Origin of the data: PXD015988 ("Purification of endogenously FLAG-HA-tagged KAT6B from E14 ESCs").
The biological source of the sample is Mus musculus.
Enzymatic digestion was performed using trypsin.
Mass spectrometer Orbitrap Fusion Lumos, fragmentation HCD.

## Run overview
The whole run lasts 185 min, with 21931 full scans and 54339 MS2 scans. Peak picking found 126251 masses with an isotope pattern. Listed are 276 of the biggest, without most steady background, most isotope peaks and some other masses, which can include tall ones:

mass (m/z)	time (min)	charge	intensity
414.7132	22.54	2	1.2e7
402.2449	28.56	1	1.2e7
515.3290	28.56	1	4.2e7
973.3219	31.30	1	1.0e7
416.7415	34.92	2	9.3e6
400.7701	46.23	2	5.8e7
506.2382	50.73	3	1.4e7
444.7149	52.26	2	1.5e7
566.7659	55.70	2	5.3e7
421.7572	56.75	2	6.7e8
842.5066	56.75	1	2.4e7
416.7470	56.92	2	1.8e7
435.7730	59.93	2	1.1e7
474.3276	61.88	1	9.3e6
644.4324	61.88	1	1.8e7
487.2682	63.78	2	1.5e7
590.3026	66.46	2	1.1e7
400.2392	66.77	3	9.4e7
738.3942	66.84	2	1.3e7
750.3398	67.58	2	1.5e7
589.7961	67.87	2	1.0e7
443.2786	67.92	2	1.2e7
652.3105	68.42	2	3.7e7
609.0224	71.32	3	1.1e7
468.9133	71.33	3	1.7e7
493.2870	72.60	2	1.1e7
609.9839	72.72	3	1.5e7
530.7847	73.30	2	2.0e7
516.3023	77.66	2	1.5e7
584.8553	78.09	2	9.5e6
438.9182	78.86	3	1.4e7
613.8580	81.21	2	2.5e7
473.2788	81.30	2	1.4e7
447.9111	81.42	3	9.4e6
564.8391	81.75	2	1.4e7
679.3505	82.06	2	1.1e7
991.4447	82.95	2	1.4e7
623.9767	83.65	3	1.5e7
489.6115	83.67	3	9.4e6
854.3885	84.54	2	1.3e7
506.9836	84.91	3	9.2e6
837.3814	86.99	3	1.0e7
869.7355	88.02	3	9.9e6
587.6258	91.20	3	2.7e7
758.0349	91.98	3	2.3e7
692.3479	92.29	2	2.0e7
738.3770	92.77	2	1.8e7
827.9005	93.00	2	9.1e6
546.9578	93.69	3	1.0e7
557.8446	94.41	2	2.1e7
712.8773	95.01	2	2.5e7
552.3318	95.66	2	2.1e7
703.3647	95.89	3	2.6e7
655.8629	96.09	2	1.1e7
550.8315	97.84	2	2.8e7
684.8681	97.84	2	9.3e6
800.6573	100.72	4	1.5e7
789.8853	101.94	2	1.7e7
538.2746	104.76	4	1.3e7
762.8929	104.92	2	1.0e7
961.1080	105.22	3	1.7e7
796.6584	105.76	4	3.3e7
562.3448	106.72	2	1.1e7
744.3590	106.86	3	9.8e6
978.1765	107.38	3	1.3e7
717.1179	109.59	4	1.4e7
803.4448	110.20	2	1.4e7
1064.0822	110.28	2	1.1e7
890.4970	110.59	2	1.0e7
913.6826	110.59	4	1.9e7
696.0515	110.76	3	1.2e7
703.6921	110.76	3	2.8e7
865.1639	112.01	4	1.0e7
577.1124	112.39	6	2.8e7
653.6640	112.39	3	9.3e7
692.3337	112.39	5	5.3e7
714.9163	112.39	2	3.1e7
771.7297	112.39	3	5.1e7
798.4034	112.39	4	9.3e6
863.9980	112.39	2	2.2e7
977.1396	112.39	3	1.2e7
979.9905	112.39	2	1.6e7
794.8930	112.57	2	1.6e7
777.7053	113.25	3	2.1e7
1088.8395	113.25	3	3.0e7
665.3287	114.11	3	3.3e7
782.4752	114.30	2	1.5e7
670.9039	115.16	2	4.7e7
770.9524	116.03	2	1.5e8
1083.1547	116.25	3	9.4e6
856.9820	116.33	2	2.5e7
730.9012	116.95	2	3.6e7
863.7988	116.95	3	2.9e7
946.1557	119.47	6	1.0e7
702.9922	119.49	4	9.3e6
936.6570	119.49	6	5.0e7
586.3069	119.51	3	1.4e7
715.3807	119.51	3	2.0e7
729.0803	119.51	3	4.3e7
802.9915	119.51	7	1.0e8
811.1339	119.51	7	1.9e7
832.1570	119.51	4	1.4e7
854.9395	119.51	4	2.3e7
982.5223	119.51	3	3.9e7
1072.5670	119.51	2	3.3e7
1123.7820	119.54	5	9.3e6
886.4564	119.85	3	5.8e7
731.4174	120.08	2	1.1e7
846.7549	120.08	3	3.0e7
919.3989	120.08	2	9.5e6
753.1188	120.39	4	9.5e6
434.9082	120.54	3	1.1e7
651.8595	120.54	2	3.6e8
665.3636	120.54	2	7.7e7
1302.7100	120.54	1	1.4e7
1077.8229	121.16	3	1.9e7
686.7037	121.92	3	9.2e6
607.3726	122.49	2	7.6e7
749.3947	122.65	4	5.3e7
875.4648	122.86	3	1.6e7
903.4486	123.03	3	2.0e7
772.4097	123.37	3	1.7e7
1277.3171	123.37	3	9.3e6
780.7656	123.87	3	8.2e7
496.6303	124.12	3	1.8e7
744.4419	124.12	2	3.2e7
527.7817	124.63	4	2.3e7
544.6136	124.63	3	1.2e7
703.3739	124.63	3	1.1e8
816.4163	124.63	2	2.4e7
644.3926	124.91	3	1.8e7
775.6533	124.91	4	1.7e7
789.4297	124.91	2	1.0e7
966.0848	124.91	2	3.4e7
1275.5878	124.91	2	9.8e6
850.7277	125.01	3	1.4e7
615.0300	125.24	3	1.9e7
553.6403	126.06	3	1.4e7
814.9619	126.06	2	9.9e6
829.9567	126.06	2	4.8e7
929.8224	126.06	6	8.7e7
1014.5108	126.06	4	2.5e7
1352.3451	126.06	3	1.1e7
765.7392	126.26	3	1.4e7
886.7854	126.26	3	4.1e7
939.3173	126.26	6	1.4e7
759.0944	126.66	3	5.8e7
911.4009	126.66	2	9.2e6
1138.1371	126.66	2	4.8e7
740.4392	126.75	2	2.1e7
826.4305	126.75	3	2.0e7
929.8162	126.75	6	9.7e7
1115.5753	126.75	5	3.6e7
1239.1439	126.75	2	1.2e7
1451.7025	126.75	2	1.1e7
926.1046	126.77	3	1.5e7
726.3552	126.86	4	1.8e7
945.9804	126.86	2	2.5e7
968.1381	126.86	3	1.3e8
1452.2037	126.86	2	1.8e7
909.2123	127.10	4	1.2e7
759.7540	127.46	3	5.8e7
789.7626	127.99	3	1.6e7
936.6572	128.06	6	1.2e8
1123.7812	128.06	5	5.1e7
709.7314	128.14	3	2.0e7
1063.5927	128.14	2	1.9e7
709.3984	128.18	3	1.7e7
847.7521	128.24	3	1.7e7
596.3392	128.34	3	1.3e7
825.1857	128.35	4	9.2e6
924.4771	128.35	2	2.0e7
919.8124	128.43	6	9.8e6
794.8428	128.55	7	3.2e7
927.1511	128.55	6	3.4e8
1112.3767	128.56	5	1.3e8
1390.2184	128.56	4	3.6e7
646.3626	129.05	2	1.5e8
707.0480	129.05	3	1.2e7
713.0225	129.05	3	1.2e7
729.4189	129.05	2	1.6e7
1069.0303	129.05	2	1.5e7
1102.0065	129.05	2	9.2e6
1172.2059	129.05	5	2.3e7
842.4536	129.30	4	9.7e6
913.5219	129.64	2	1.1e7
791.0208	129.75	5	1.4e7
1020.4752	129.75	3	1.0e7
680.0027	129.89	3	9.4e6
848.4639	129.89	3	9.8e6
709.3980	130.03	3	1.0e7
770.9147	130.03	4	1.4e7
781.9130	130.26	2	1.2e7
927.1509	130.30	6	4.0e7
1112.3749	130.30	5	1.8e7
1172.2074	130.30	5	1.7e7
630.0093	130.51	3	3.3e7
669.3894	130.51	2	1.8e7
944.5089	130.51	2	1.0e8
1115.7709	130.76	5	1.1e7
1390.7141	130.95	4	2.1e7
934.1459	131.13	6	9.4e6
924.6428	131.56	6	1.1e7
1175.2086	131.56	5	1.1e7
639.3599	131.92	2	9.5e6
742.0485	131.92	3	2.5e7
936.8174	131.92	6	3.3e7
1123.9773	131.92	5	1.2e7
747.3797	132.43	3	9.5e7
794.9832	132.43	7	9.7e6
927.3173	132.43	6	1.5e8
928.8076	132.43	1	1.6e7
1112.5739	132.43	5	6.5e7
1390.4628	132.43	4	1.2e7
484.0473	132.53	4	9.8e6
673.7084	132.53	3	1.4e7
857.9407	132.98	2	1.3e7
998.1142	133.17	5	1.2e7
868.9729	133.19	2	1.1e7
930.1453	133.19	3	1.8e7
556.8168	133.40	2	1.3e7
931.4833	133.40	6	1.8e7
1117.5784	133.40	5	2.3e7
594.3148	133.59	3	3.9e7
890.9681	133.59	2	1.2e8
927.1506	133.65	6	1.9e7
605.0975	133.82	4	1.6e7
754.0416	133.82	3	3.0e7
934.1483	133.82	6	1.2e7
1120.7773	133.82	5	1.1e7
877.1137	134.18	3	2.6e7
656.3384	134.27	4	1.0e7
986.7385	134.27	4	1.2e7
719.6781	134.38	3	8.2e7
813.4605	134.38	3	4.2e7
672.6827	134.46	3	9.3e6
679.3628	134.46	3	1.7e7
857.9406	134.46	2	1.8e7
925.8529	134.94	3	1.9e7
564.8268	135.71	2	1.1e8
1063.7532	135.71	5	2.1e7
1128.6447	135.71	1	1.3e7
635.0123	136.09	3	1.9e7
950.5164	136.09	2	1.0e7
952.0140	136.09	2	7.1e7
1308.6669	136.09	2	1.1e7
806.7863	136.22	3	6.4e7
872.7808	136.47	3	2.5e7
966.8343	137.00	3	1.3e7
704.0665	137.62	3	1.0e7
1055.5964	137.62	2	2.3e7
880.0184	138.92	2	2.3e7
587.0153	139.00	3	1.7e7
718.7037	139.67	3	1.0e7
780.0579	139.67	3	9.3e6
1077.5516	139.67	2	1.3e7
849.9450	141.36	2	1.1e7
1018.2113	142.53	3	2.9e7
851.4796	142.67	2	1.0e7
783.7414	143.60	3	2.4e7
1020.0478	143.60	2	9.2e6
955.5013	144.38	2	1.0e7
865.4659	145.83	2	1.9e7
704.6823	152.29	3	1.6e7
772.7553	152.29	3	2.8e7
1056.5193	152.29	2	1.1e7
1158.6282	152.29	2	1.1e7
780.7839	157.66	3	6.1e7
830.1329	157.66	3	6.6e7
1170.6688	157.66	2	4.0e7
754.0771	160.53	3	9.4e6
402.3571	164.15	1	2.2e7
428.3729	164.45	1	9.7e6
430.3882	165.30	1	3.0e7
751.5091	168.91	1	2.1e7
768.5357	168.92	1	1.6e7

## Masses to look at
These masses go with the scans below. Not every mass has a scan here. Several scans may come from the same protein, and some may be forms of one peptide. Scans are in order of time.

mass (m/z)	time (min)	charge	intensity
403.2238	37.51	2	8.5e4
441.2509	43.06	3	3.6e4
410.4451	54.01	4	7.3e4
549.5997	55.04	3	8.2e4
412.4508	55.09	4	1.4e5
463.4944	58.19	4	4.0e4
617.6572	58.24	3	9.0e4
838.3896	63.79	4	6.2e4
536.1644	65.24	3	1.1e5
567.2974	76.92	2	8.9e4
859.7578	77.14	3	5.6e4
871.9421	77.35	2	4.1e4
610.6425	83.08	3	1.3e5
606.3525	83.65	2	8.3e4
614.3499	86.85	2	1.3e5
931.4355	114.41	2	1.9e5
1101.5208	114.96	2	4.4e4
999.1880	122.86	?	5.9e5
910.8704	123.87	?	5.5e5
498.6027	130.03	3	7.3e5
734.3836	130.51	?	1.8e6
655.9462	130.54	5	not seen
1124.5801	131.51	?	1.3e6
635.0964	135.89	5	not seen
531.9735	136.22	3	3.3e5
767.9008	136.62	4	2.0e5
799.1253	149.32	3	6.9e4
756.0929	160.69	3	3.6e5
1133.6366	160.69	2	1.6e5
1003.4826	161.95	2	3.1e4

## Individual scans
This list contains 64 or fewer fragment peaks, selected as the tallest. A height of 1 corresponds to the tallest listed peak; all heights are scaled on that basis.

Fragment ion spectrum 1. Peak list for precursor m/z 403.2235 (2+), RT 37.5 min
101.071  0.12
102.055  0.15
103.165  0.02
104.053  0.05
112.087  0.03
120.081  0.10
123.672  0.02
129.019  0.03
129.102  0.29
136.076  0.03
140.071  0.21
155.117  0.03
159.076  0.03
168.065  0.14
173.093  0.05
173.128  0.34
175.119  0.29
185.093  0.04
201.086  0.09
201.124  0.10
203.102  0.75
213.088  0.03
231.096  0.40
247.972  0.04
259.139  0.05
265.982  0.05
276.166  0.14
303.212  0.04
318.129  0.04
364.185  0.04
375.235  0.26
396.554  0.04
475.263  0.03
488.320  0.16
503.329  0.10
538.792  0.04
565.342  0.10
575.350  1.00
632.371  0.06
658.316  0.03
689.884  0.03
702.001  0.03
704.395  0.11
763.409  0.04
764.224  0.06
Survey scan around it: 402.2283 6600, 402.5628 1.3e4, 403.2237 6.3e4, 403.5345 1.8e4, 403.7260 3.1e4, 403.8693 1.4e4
Candidates, best first:
1. TESLVTR 99%
From: Amino acid transporter heavy chain SLC3A2 (Slc3a2, P10852)
Assigned peaks:
102.055 → imm E
112.087 → imm R-NH3
173.128 → internal SL-CO
175.119 → y1
201.124 → internal SL
203.102 → a2
213.088 → b2-H2O
231.096 → b2
259.139 → y2-NH3
276.166 → y2
318.129 → b3
375.235 → y3
488.320 → y4
575.350 → y5
704.395 → y6

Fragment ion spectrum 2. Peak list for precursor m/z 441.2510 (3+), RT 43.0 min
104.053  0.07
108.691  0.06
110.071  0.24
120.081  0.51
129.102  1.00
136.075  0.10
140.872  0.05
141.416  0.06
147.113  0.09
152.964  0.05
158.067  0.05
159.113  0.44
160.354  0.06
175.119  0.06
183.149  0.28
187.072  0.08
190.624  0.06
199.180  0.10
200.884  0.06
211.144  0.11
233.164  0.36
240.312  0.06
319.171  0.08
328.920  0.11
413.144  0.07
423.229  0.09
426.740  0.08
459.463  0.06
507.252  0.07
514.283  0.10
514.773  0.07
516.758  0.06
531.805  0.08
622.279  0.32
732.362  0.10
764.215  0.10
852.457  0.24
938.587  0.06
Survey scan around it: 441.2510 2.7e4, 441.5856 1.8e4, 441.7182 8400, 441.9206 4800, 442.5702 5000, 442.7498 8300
Candidates, best first:
1. KMIPSVSRTFR 90%
From: Histone deacetylase 3 (Hdac3, A0A494B9Q7)
Assigned peaks:
104.053 → imm M
120.081 → imm F
175.119 → y1
423.229 → y3
426.740 → y7++
531.805 → y9++
852.457 → y7

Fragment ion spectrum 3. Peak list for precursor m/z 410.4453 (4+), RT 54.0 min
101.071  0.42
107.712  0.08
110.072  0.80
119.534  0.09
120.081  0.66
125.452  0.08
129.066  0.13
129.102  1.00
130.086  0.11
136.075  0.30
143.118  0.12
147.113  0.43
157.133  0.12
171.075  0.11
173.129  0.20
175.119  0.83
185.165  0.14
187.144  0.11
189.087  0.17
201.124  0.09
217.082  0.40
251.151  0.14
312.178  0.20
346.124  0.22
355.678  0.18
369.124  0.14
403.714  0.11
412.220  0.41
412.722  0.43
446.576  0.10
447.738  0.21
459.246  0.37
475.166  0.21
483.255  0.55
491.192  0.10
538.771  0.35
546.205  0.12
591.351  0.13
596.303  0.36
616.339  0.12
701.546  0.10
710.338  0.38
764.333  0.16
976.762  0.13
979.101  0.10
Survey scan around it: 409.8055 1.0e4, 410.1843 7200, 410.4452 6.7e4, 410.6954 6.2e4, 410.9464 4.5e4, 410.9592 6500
Candidates, best first:
1. SEEEAQAALNHFHR 99%
From: Probable RNA-binding protein 19 (Rbm19, Q8R3C6)
Assigned peaks:
101.071 → imm Q
110.072 → imm H
120.081 → imm F
175.119 → y1
189.087 → a2
217.082 → b2
312.178 → y2
346.124 → b3
355.678 → y5++
412.220 → y6++
412.722 → y6++ M+1
447.738 → y7++
459.246 → y3
475.166 → b4
483.255 → y8++
538.771 → y9-NH3++
546.205 → b5
596.303 → y4

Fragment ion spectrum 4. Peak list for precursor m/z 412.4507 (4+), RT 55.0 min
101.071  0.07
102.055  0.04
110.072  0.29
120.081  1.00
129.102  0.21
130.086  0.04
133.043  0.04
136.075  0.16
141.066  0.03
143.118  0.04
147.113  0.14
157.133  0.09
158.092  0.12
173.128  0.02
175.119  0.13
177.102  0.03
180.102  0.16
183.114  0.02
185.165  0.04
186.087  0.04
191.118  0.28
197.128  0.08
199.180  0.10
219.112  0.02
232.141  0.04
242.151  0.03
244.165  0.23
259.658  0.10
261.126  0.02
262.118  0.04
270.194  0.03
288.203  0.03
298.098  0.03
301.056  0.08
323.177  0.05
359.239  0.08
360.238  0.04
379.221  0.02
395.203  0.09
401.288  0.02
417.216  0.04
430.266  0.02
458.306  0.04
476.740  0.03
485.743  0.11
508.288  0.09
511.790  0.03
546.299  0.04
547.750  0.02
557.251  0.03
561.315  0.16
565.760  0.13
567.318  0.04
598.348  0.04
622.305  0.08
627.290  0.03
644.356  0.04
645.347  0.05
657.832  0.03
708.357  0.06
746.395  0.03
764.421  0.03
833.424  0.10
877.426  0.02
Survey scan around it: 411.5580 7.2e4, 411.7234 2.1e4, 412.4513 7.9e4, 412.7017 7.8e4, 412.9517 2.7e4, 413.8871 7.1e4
Candidates, best first:
1. AFNALC[Carbamidomethyl]HSTHLYGR 99%
From: Probable RNA-binding protein 19 (Rbm19, Q8R3C6)
Assigned peaks:
110.072 → imm H
120.081 → imm F
133.043 → imm C(cam)
136.075 → imm Y
158.092 → y1-NH3
175.119 → y1
186.087 → internal NA
191.118 → a2
219.112 → b2
232.141 → y2
262.118 → internal FN
298.098 → internal C[Carbamidomethyl]H
323.177 → y5++
395.203 → y3
417.216 → y7++
476.740 → y8-H2O++
485.743 → y8++
508.288 → y4
557.251 → y9-NH3++
565.760 → y9++
622.305 → y10++
645.347 → y5
746.395 → y6
833.424 → y7

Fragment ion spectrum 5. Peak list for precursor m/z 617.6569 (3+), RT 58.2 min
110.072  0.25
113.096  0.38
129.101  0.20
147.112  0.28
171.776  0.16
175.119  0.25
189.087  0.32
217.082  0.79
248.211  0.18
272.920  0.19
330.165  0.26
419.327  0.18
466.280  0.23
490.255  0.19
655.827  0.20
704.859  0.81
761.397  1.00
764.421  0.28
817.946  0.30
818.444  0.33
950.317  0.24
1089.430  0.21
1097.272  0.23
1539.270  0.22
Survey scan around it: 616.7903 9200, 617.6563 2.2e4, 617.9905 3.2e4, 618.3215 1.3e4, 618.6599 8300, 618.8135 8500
Candidates, best first:
1. SELLVVTQERDDYKR 90%
From: MORC family CW-type zinc finger protein 3 (Morc3, F7BJB9)
Assigned peaks:
175.119 → y1
189.087 → a2
217.082 → b2
330.165 → b3
466.280 → y3
704.859 → y11++
761.397 → y12++
817.946 → y13++
818.444 → y13++ M+1

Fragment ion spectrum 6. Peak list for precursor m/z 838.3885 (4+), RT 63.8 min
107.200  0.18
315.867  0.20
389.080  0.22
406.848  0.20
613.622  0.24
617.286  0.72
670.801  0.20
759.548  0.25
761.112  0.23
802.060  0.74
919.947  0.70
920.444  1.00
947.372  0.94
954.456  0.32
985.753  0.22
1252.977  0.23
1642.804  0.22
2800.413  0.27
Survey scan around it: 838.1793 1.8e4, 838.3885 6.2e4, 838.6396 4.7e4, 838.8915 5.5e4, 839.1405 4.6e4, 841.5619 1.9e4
Candidates, best first:
1. KC[Carbamidomethyl]EAEEAEPPAATQPQTSETQISHLPESER 60%
From: a variant or close relative of Apoptotic chromatin condensation inducer in the nucleus (Acin1, Q9JIX8), if the peptide is right
Assigned peaks:
613.622 → y16+++
617.286 → y5
802.060 → y22+++
919.947 → y16++
920.444 → y16++ M+1
947.372 → b8
954.456 → y8

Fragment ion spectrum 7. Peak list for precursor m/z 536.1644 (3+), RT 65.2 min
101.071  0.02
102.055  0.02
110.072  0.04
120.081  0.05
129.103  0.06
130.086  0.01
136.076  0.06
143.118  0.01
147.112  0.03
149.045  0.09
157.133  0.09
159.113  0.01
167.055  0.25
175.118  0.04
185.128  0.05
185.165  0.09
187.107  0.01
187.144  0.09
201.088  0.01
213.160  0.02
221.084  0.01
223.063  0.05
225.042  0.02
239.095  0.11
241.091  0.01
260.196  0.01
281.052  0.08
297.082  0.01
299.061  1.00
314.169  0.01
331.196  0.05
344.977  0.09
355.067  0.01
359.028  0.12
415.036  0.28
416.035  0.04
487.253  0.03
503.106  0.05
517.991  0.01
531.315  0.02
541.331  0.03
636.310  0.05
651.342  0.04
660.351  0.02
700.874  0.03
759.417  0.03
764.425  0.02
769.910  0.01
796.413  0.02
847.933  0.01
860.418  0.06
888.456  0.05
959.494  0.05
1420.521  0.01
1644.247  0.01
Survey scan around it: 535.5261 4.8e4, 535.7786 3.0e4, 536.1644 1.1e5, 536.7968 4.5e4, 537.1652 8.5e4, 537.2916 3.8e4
Candidates, best first: unknown

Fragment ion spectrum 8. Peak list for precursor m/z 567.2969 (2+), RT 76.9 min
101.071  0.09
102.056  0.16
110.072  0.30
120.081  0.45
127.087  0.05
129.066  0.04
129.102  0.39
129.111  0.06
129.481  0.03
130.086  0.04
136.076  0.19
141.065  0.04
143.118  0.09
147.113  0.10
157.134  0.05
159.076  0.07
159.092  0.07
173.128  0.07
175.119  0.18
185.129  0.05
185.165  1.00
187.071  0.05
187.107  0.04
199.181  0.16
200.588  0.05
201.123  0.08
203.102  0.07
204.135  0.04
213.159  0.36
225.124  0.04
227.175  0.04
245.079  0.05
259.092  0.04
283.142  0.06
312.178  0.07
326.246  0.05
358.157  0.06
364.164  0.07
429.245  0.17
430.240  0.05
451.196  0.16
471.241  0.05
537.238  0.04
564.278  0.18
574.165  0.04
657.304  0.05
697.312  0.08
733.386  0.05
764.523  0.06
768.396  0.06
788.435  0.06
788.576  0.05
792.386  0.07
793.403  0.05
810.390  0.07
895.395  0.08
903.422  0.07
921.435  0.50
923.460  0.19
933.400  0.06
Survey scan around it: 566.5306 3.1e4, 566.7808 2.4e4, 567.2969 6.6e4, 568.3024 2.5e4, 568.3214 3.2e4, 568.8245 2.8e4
Candidates, best first:
1. LVEDILSGC[Carbamidomethyl]K 99%
From: Maternal embryonic leucine zipper kinase (Melk, Q61846)
Assigned peaks:
102.056 → imm E
129.102 → y1-H2O
130.086 → y1-NH3
147.113 → y1
185.165 → a2
213.159 → b2
364.164 → y3
451.196 → y4
471.241 → internal EDIL
564.278 → y5
792.386 → y7
903.422 → y8-H2O
921.435 → y8

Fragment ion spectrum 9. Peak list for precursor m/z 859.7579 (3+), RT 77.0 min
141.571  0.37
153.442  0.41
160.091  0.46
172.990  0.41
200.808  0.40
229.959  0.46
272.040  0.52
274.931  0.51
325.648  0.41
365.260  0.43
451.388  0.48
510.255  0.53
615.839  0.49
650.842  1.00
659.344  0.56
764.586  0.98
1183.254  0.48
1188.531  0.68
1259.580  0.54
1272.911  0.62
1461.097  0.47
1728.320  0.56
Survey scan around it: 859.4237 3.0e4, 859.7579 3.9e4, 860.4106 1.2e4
Candidates, best first: unassigned

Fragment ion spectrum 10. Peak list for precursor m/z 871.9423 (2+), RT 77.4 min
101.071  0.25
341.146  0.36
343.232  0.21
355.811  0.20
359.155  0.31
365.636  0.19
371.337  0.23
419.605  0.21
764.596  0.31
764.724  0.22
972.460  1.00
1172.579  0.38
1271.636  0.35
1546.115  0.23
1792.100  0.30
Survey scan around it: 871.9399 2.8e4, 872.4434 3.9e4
Candidates, best first:
1. ETQIVSLPQEENEVK 90%
From: Apoptotic chromatin condensation inducer in the nucleus (Acin1, Q9JIX8)
Assigned peaks:
101.071 → imm Q
341.146 → b3-H2O
359.155 → b3
972.460 → y8
1172.579 → y10
1271.636 → y11

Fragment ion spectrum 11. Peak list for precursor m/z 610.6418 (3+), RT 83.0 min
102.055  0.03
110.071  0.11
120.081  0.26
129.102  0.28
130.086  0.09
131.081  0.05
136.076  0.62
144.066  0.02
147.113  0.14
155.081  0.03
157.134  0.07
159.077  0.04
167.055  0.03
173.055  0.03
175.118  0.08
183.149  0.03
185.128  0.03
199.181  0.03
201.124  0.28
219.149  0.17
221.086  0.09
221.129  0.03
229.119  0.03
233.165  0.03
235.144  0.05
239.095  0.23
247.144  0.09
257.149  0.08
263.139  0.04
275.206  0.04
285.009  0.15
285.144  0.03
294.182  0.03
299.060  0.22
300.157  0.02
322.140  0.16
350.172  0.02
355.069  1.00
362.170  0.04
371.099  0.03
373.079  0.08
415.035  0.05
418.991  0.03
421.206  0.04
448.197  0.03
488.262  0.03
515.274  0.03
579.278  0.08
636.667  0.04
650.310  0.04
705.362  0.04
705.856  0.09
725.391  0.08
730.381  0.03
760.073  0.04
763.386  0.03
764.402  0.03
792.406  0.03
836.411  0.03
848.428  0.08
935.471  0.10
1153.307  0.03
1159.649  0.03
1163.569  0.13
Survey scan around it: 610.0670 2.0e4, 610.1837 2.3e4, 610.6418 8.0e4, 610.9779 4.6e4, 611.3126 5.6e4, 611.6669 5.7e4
Candidates, best first:
1. TGYVFVDLSSEEEVKK 99%
From: Probable RNA-binding protein 19 (Rbm19, Q8R3C6)
Assigned peaks:
102.055 → imm E
120.081 → imm F
129.102 → y1-H2O
130.086 → y1-NH3
131.081 → a2
136.076 → imm Y
147.113 → y1
159.077 → b2
275.206 → y2
322.140 → b3
362.170 → internal FVD
421.206 → b4
705.362 → y12++
836.411 → y14++
848.428 → y7
935.471 → y8
1163.569 → y10

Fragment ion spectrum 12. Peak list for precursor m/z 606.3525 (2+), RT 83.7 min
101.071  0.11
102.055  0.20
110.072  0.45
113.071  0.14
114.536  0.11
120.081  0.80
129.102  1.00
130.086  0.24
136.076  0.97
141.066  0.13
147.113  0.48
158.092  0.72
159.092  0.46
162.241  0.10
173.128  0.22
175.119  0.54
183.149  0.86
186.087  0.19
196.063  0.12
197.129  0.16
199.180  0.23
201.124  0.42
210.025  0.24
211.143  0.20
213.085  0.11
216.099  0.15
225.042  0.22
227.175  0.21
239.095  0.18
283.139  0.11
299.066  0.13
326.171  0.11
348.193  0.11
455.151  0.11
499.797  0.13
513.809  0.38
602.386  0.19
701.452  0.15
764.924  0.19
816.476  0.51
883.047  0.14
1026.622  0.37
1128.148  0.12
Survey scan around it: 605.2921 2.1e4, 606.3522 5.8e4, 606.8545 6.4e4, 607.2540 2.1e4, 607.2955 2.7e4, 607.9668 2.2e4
Candidates, best first:
1. NAPIDVGIVVSK 99%
From: Little elongation complex subunit 1 (Ice1, E9Q286)
Assigned peaks:
129.102 → y1-H2O
130.086 → y1-NH3
147.113 → y1
158.092 → a2
186.087 → b2
283.139 → b3
326.171 → internal PID
513.809 → y10++
602.386 → y6
701.452 → y7
816.476 → y8
1026.622 → y10

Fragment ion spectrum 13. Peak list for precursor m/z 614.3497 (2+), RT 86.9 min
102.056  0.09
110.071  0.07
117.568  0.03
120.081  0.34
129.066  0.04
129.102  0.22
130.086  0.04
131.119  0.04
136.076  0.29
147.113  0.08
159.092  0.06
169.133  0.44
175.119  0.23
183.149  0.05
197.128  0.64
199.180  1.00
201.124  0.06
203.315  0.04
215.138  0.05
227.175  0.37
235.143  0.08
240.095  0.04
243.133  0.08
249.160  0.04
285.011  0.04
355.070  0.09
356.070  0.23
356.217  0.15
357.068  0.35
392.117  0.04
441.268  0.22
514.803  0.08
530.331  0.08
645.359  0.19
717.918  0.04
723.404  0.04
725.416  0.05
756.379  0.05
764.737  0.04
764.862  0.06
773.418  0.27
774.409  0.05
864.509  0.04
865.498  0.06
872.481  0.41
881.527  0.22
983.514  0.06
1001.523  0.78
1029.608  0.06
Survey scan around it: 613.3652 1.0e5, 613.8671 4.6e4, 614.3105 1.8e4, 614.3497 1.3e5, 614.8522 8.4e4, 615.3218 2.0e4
Candidates, best first:
1. LIEVQDELIR 99%
From: Centromere protein U (Cenpu, Q8C4M7)
Assigned peaks:
102.056 → imm E
175.119 → y1
199.180 → a2
215.138 → internal IE-CO
227.175 → b2
243.133 → internal IE
356.217 → b3
530.331 → y4
645.359 → y5
756.379 → y6-NH3
773.418 → y6
872.481 → y7
983.514 → y8-H2O
1001.523 → y8

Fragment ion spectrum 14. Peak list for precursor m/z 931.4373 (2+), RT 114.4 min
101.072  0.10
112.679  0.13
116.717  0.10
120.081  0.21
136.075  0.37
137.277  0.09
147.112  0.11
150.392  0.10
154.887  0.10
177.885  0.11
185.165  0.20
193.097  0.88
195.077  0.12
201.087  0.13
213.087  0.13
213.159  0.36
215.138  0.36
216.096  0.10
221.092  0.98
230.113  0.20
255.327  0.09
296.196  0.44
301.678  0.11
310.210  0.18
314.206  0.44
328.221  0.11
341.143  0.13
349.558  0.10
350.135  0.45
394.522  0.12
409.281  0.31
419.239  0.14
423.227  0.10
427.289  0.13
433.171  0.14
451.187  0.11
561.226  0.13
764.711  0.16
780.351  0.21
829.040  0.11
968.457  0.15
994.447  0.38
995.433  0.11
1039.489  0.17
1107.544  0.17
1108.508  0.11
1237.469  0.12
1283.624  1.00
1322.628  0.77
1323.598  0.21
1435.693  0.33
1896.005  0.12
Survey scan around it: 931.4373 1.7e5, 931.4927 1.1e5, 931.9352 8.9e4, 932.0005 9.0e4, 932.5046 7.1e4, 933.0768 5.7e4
Candidates, best first:
1. GYETQPFAWETYLEK 99%
From: Lethal(3)malignant brain tumor-like protein 2 (L3mbtl2, P59178)
Assigned peaks:
101.072 → imm Q
120.081 → imm F
136.075 → imm Y
147.112 → y1
193.097 → a2
221.092 → b2
350.135 → b3
433.171 → b4-H2O
451.187 → b4
561.226 → b5-H2O
968.457 → y7
1039.489 → y8
1283.624 → y10
Probably co-isolated: VLTLLSQIDVNNEFEK (2+), giving b2 213.159, b3 314.206, b4 427.289, y6 780.351, y8 994.447, y12 1435.693

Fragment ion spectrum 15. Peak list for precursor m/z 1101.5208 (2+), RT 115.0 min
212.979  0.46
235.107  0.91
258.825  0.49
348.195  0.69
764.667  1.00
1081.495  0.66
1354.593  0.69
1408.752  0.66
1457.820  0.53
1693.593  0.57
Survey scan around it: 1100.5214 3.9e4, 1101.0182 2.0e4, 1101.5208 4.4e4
Candidates, best first:
1. SFLIDNGVC[Carbamidomethyl]LDSFSQAAAER via the M+2 peak 55%
From: Probable RNA-binding protein 19 (Rbm19, Q8R3C6), if the peptide is right
Assigned peaks:
235.107 → b2
348.195 → b3
1081.495 → y10
1354.593 → y12

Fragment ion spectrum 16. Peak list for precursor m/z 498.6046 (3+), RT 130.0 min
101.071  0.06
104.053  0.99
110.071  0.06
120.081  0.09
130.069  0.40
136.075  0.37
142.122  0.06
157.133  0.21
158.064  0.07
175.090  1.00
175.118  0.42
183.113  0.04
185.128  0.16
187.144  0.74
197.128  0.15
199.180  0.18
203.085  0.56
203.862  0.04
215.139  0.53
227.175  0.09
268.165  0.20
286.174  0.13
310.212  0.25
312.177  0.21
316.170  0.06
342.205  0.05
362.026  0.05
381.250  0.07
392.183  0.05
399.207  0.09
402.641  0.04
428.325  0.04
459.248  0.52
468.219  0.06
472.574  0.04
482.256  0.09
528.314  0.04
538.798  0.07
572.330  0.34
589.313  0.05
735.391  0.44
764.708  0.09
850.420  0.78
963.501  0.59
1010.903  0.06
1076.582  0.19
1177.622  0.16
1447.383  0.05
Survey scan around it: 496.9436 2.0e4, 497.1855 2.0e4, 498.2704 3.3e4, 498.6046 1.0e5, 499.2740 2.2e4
Candidates, best first: none found

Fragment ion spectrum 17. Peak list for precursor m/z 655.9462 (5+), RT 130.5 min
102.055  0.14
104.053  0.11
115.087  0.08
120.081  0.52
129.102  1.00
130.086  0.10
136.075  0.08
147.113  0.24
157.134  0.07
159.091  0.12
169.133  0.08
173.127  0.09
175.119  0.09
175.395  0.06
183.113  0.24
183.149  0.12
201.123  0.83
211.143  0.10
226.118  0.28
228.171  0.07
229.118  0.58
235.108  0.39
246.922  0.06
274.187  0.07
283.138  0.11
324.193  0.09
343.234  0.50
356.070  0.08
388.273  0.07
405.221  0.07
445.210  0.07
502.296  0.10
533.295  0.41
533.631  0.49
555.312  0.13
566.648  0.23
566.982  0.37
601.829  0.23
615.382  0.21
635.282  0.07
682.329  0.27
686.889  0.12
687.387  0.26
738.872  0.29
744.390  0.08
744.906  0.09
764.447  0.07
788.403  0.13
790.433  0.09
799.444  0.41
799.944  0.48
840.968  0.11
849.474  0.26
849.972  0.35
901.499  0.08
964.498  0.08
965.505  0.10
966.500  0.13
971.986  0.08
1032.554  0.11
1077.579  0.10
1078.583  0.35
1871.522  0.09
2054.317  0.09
Candidates, best first:
1. VKFEDIKDWSDLVTPQGIMGIFAKPDPVK via the M+2 peak 85%
From: rRNA methyltransferase 3, mitochondrial (Mrm3, Q5ND52)
Assigned peaks:
102.055 → imm E
104.053 → imm M
120.081 → imm F
129.102 → y1-H2O
130.086 → y1-NH3
147.113 → y1
159.091 → imm W
211.143 → b2-NH3
228.171 → b2
283.138 → internal PQG
343.234 → y3
533.295 → y15+++
533.631 → y15+++ M+1
555.312 → y5
566.982 → y16+++
601.829 → y11++
682.329 → b11++
686.889 → y13++
687.387 → y13++ M+1
738.872 → b12++
788.403 → b13++
790.433 → y15-H2O++
799.444 → y15++
799.944 → y15++ M+1
840.968 → y16-H2O++
849.972 → y16++
901.499 → y8

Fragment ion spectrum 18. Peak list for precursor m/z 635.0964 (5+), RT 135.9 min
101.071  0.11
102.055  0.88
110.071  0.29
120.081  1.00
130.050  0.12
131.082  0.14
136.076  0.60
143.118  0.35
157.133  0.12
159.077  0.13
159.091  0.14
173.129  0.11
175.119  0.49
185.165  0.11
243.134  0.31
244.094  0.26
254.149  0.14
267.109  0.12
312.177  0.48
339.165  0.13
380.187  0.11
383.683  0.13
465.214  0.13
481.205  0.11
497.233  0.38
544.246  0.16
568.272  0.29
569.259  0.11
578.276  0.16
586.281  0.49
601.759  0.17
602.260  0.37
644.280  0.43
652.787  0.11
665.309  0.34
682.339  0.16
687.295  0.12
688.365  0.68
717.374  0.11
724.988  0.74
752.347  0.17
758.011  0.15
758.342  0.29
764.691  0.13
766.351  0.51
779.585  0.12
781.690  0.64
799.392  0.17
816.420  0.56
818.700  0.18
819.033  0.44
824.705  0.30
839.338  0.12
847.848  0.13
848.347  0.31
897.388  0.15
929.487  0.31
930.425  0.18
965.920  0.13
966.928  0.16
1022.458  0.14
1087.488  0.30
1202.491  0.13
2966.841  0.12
Candidates, best first:
1. ENLSAALEAVLEHVEDFTDSAYTSHEHR via the M+1 peak 99%
From: Alpha-catulin (Ctnnal1, O88327)
Assigned peaks:
102.055 → a1
110.071 → imm H
120.081 → imm F
131.082 → internal SA-CO
136.076 → imm Y
159.077 → internal SA
175.119 → y1
243.134 → internal LE
244.094 → b2
267.109 → internal EH
312.177 → y2
339.165 → b3-H2O
383.683 → y6++
465.214 → y7++
481.205 → internal HVED
497.233 → b5-H2O
544.246 → y9++
568.272 → b6-H2O
569.259 → b6-NH3
578.276 → y4
586.281 → b6
601.759 → y10++
602.260 → y10++ M+1
644.280 → y16+++
665.309 → y5
682.339 → b7-NH3
687.295 → y17+++
724.988 → y18+++
758.011 → y19+++
758.342 → y19+++ M+1
766.351 → y6
781.690 → y20+++
824.705 → y21+++
839.338 → y14-NH3++
847.848 → y14++
848.347 → y14++ M+1
897.388 → y15++
965.920 → y16++
1087.488 → y9

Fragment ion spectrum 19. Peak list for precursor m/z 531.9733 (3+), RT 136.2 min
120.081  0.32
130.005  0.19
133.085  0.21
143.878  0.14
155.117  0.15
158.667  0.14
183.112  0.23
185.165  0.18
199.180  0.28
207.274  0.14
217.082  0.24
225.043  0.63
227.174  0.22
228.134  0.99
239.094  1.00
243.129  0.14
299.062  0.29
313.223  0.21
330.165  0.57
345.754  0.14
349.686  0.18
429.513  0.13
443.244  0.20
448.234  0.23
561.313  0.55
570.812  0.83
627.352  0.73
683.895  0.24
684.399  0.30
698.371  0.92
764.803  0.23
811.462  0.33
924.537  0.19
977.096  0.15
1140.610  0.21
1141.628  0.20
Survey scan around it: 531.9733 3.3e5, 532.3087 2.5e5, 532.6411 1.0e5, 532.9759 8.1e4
Candidates, best first:
1. AGVLLSEILHLLC[Carbamidomethyl]R 99%
From: Eukaryotic translation initiation factor 4 gamma 3 (Eif4g3, Q80XI3)
Assigned peaks:
199.180 → internal LL-CO
217.082 → internal SE
227.174 → internal LL
228.134 → b3
330.165 → internal LSE
349.686 → y5++
443.244 → internal LLSE
448.234 → y3
561.313 → y4
570.812 → y9++
627.352 → y10++
683.895 → y11++
684.399 → y11++ M+1
698.371 → y5
811.462 → y6
924.537 → y7
1140.610 → y9

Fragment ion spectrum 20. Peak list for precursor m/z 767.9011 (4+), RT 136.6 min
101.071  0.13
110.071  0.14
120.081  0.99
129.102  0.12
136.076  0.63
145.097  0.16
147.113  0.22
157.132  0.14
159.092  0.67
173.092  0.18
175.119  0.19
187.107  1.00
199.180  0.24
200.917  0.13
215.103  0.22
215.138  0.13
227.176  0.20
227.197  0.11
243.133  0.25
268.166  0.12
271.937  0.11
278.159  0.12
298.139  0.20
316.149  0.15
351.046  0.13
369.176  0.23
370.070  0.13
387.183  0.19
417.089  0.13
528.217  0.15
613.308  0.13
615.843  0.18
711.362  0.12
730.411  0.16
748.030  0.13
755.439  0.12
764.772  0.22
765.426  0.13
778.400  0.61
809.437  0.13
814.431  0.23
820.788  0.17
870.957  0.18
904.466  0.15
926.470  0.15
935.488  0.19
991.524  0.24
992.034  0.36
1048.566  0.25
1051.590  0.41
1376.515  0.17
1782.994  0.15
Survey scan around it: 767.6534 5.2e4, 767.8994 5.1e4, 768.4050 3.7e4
Candidates, best first:
1. DVTAIESAWLLELAPHFYQ[Deamidated]QGTHLSLK 25%
2. DVTAIESAWLLELAPHFYQQ[Deamidated]GTHLSLK 25%
3. DVTAIESAWLLELAPHFYQQGTHLSLK via the M+1 peak 20%
From: Probable ATP-dependent RNA helicase DHX35 (Dhx35, A2ACQ1), if the peptide is right
Assigned peaks for the leading candidate:
101.071 → imm Q
110.071 → imm H
120.081 → imm F
129.102 → y1-H2O
136.076 → imm Y
145.097 → internal TA-CO
147.113 → y1
159.092 → imm W
173.092 → internal TA
187.107 → a2
199.180 → internal LL-CO
215.103 → b2
215.138 → internal IE-CO
227.176 → internal LL
243.133 → internal IE
298.139 → b3-H2O
316.149 → b3
369.176 → b4-H2O
387.183 → b4
755.439 → y7
814.431 → y14++
870.957 → y15++
926.470 → y16-H2O++
935.488 → y16++
992.034 → y17++
1048.566 → y18++

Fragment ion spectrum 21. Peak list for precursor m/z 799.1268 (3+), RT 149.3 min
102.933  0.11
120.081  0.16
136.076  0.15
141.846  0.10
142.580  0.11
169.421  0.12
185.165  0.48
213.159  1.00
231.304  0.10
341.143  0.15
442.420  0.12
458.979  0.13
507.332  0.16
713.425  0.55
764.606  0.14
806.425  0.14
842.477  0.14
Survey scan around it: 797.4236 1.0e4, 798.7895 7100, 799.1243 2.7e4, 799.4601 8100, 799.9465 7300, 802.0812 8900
Candidates, best first:
1. VLLPEGGITAIVEFLEPLEARK via the M+1 peak 60%
From: Probable RNA-binding protein 19 (Rbm19, Q8R3C6), if the peptide is right
Assigned peaks:
120.081 → imm F
185.165 → a2
213.159 → b2
341.143 → internal PEGG
713.425 → y6
842.477 → y7

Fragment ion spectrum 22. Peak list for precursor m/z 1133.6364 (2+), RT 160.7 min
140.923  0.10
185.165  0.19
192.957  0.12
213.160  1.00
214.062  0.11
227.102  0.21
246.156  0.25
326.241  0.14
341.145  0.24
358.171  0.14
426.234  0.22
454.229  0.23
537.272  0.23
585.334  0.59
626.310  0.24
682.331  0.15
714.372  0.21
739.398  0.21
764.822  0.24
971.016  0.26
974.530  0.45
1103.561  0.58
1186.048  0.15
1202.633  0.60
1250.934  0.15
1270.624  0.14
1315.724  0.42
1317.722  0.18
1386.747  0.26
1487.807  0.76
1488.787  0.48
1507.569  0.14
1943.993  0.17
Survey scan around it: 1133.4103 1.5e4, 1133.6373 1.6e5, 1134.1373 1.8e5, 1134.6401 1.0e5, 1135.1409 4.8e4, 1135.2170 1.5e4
Candidates, best first:
1. VLLPEGGITAIVEFLEPLEAR 99%
From: Probable RNA-binding protein 19 (Rbm19, Q8R3C6)
Assigned peaks:
185.165 → a2
213.160 → b2
227.102 → internal PE
246.156 → y2
326.241 → b3
341.145 → internal PEGG
358.171 → y3-NH3
454.229 → internal PEGGI
585.334 → y5
714.372 → y6
971.016 → y18++
974.530 → y8
1103.561 → y9
1202.633 → y10
1315.724 → y11
1386.747 → y12
1487.807 → y13

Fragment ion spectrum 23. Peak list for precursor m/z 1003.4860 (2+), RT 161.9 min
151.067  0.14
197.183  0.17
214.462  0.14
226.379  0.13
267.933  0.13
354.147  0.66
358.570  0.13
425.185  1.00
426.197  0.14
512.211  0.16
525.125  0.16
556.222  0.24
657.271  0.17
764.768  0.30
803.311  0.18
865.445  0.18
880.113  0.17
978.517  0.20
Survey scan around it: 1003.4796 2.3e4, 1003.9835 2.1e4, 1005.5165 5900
Candidates, best first:
1. C[Pyro-carbamidomethyl]PLAMTEELLQDLAQYK 40%
From: Protein SDA1 homolog (Sdad1, Q80UZ2), if the peptide is right
Assigned peaks:
354.147 → b3
425.185 → b4
556.222 → b5
657.271 → b6
865.445 → y7
978.517 → y8

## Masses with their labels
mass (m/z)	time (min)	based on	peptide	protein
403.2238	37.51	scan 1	TESLVTR	Slc3a2
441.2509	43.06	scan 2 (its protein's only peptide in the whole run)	KMIPSVSRTFR	Hdac3 (rests on one peptide)
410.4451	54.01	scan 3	SEEEAQAALNHFHR	Rbm19
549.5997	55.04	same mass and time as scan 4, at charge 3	AFNALC[Carbamidomethyl]HSTHLYGR	Rbm19
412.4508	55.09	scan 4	AFNALC[Carbamidomethyl]HSTHLYGR	Rbm19
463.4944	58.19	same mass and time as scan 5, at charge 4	SELLVVTQERDDYKR	Morc3
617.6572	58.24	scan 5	SELLVVTQERDDYKR	Morc3
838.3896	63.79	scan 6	KC[Carbamidomethyl]EAEEAEPPAATQPQTSETQISHLPESER (uncertain)	a variant or close relative of Acin1, if the peptide is right
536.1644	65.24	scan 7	not assigned	-
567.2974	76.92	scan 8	LVEDILSGC[Carbamidomethyl]K	Melk
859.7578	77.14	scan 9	not assigned	-
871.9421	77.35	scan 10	ETQIVSLPQEENEVK	Acin1
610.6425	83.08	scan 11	TGYVFVDLSSEEEVKK	Rbm19
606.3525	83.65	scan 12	NAPIDVGIVVSK	Ice1
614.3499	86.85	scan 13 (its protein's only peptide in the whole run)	LIEVQDELIR	Cenpu (rests on one peptide)
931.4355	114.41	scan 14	GYETQPFAWETYLEK	L3mbtl2
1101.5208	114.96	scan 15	SFLIDNGVC[Carbamidomethyl]LDSFSQAAAER via the M+2 peak (uncertain)	Rbm19, if the peptide is right
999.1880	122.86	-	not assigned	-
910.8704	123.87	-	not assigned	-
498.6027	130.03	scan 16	not assigned	-
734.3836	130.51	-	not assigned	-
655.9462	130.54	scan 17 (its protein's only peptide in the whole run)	VKFEDIKDWSDLVTPQGIMGIFAKPDPVK via the M+2 peak	Mrm3 (rests on one peptide)
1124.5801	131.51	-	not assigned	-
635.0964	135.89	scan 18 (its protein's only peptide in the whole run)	ENLSAALEAVLEHVEDFTDSAYTSHEHR via the M+1 peak	Ctnnal1 (rests on one peptide)
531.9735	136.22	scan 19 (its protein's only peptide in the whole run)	AGVLLSEILHLLC[Carbamidomethyl]R	Eif4g3 (rests on one peptide)
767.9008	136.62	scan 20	DVTAIESAWLLELAPHFYQ[Deamidated]QGTHLSLK (only a guess)	Dhx35, if the peptide is right
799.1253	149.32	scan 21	VLLPEGGITAIVEFLEPLEARK via the M+1 peak (uncertain)	Rbm19, if the peptide is right
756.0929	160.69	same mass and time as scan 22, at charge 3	VLLPEGGITAIVEFLEPLEAR	Rbm19
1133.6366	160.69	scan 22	VLLPEGGITAIVEFLEPLEAR	Rbm19
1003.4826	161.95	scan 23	C[Pyro-carbamidomethyl]PLAMTEELLQDLAQYK (only a guess)	Sdad1, if the peptide is right

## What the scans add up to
- Scans 3, 4, 11 and 22: 4 peptides of Probable RNA-binding protein 19 (Rbm19, Q8R3C6). These scans cover residues 51-64, 332-347, 613-633 and 882-895 of its 952 residues. Scans 15 and 21 may belong here too.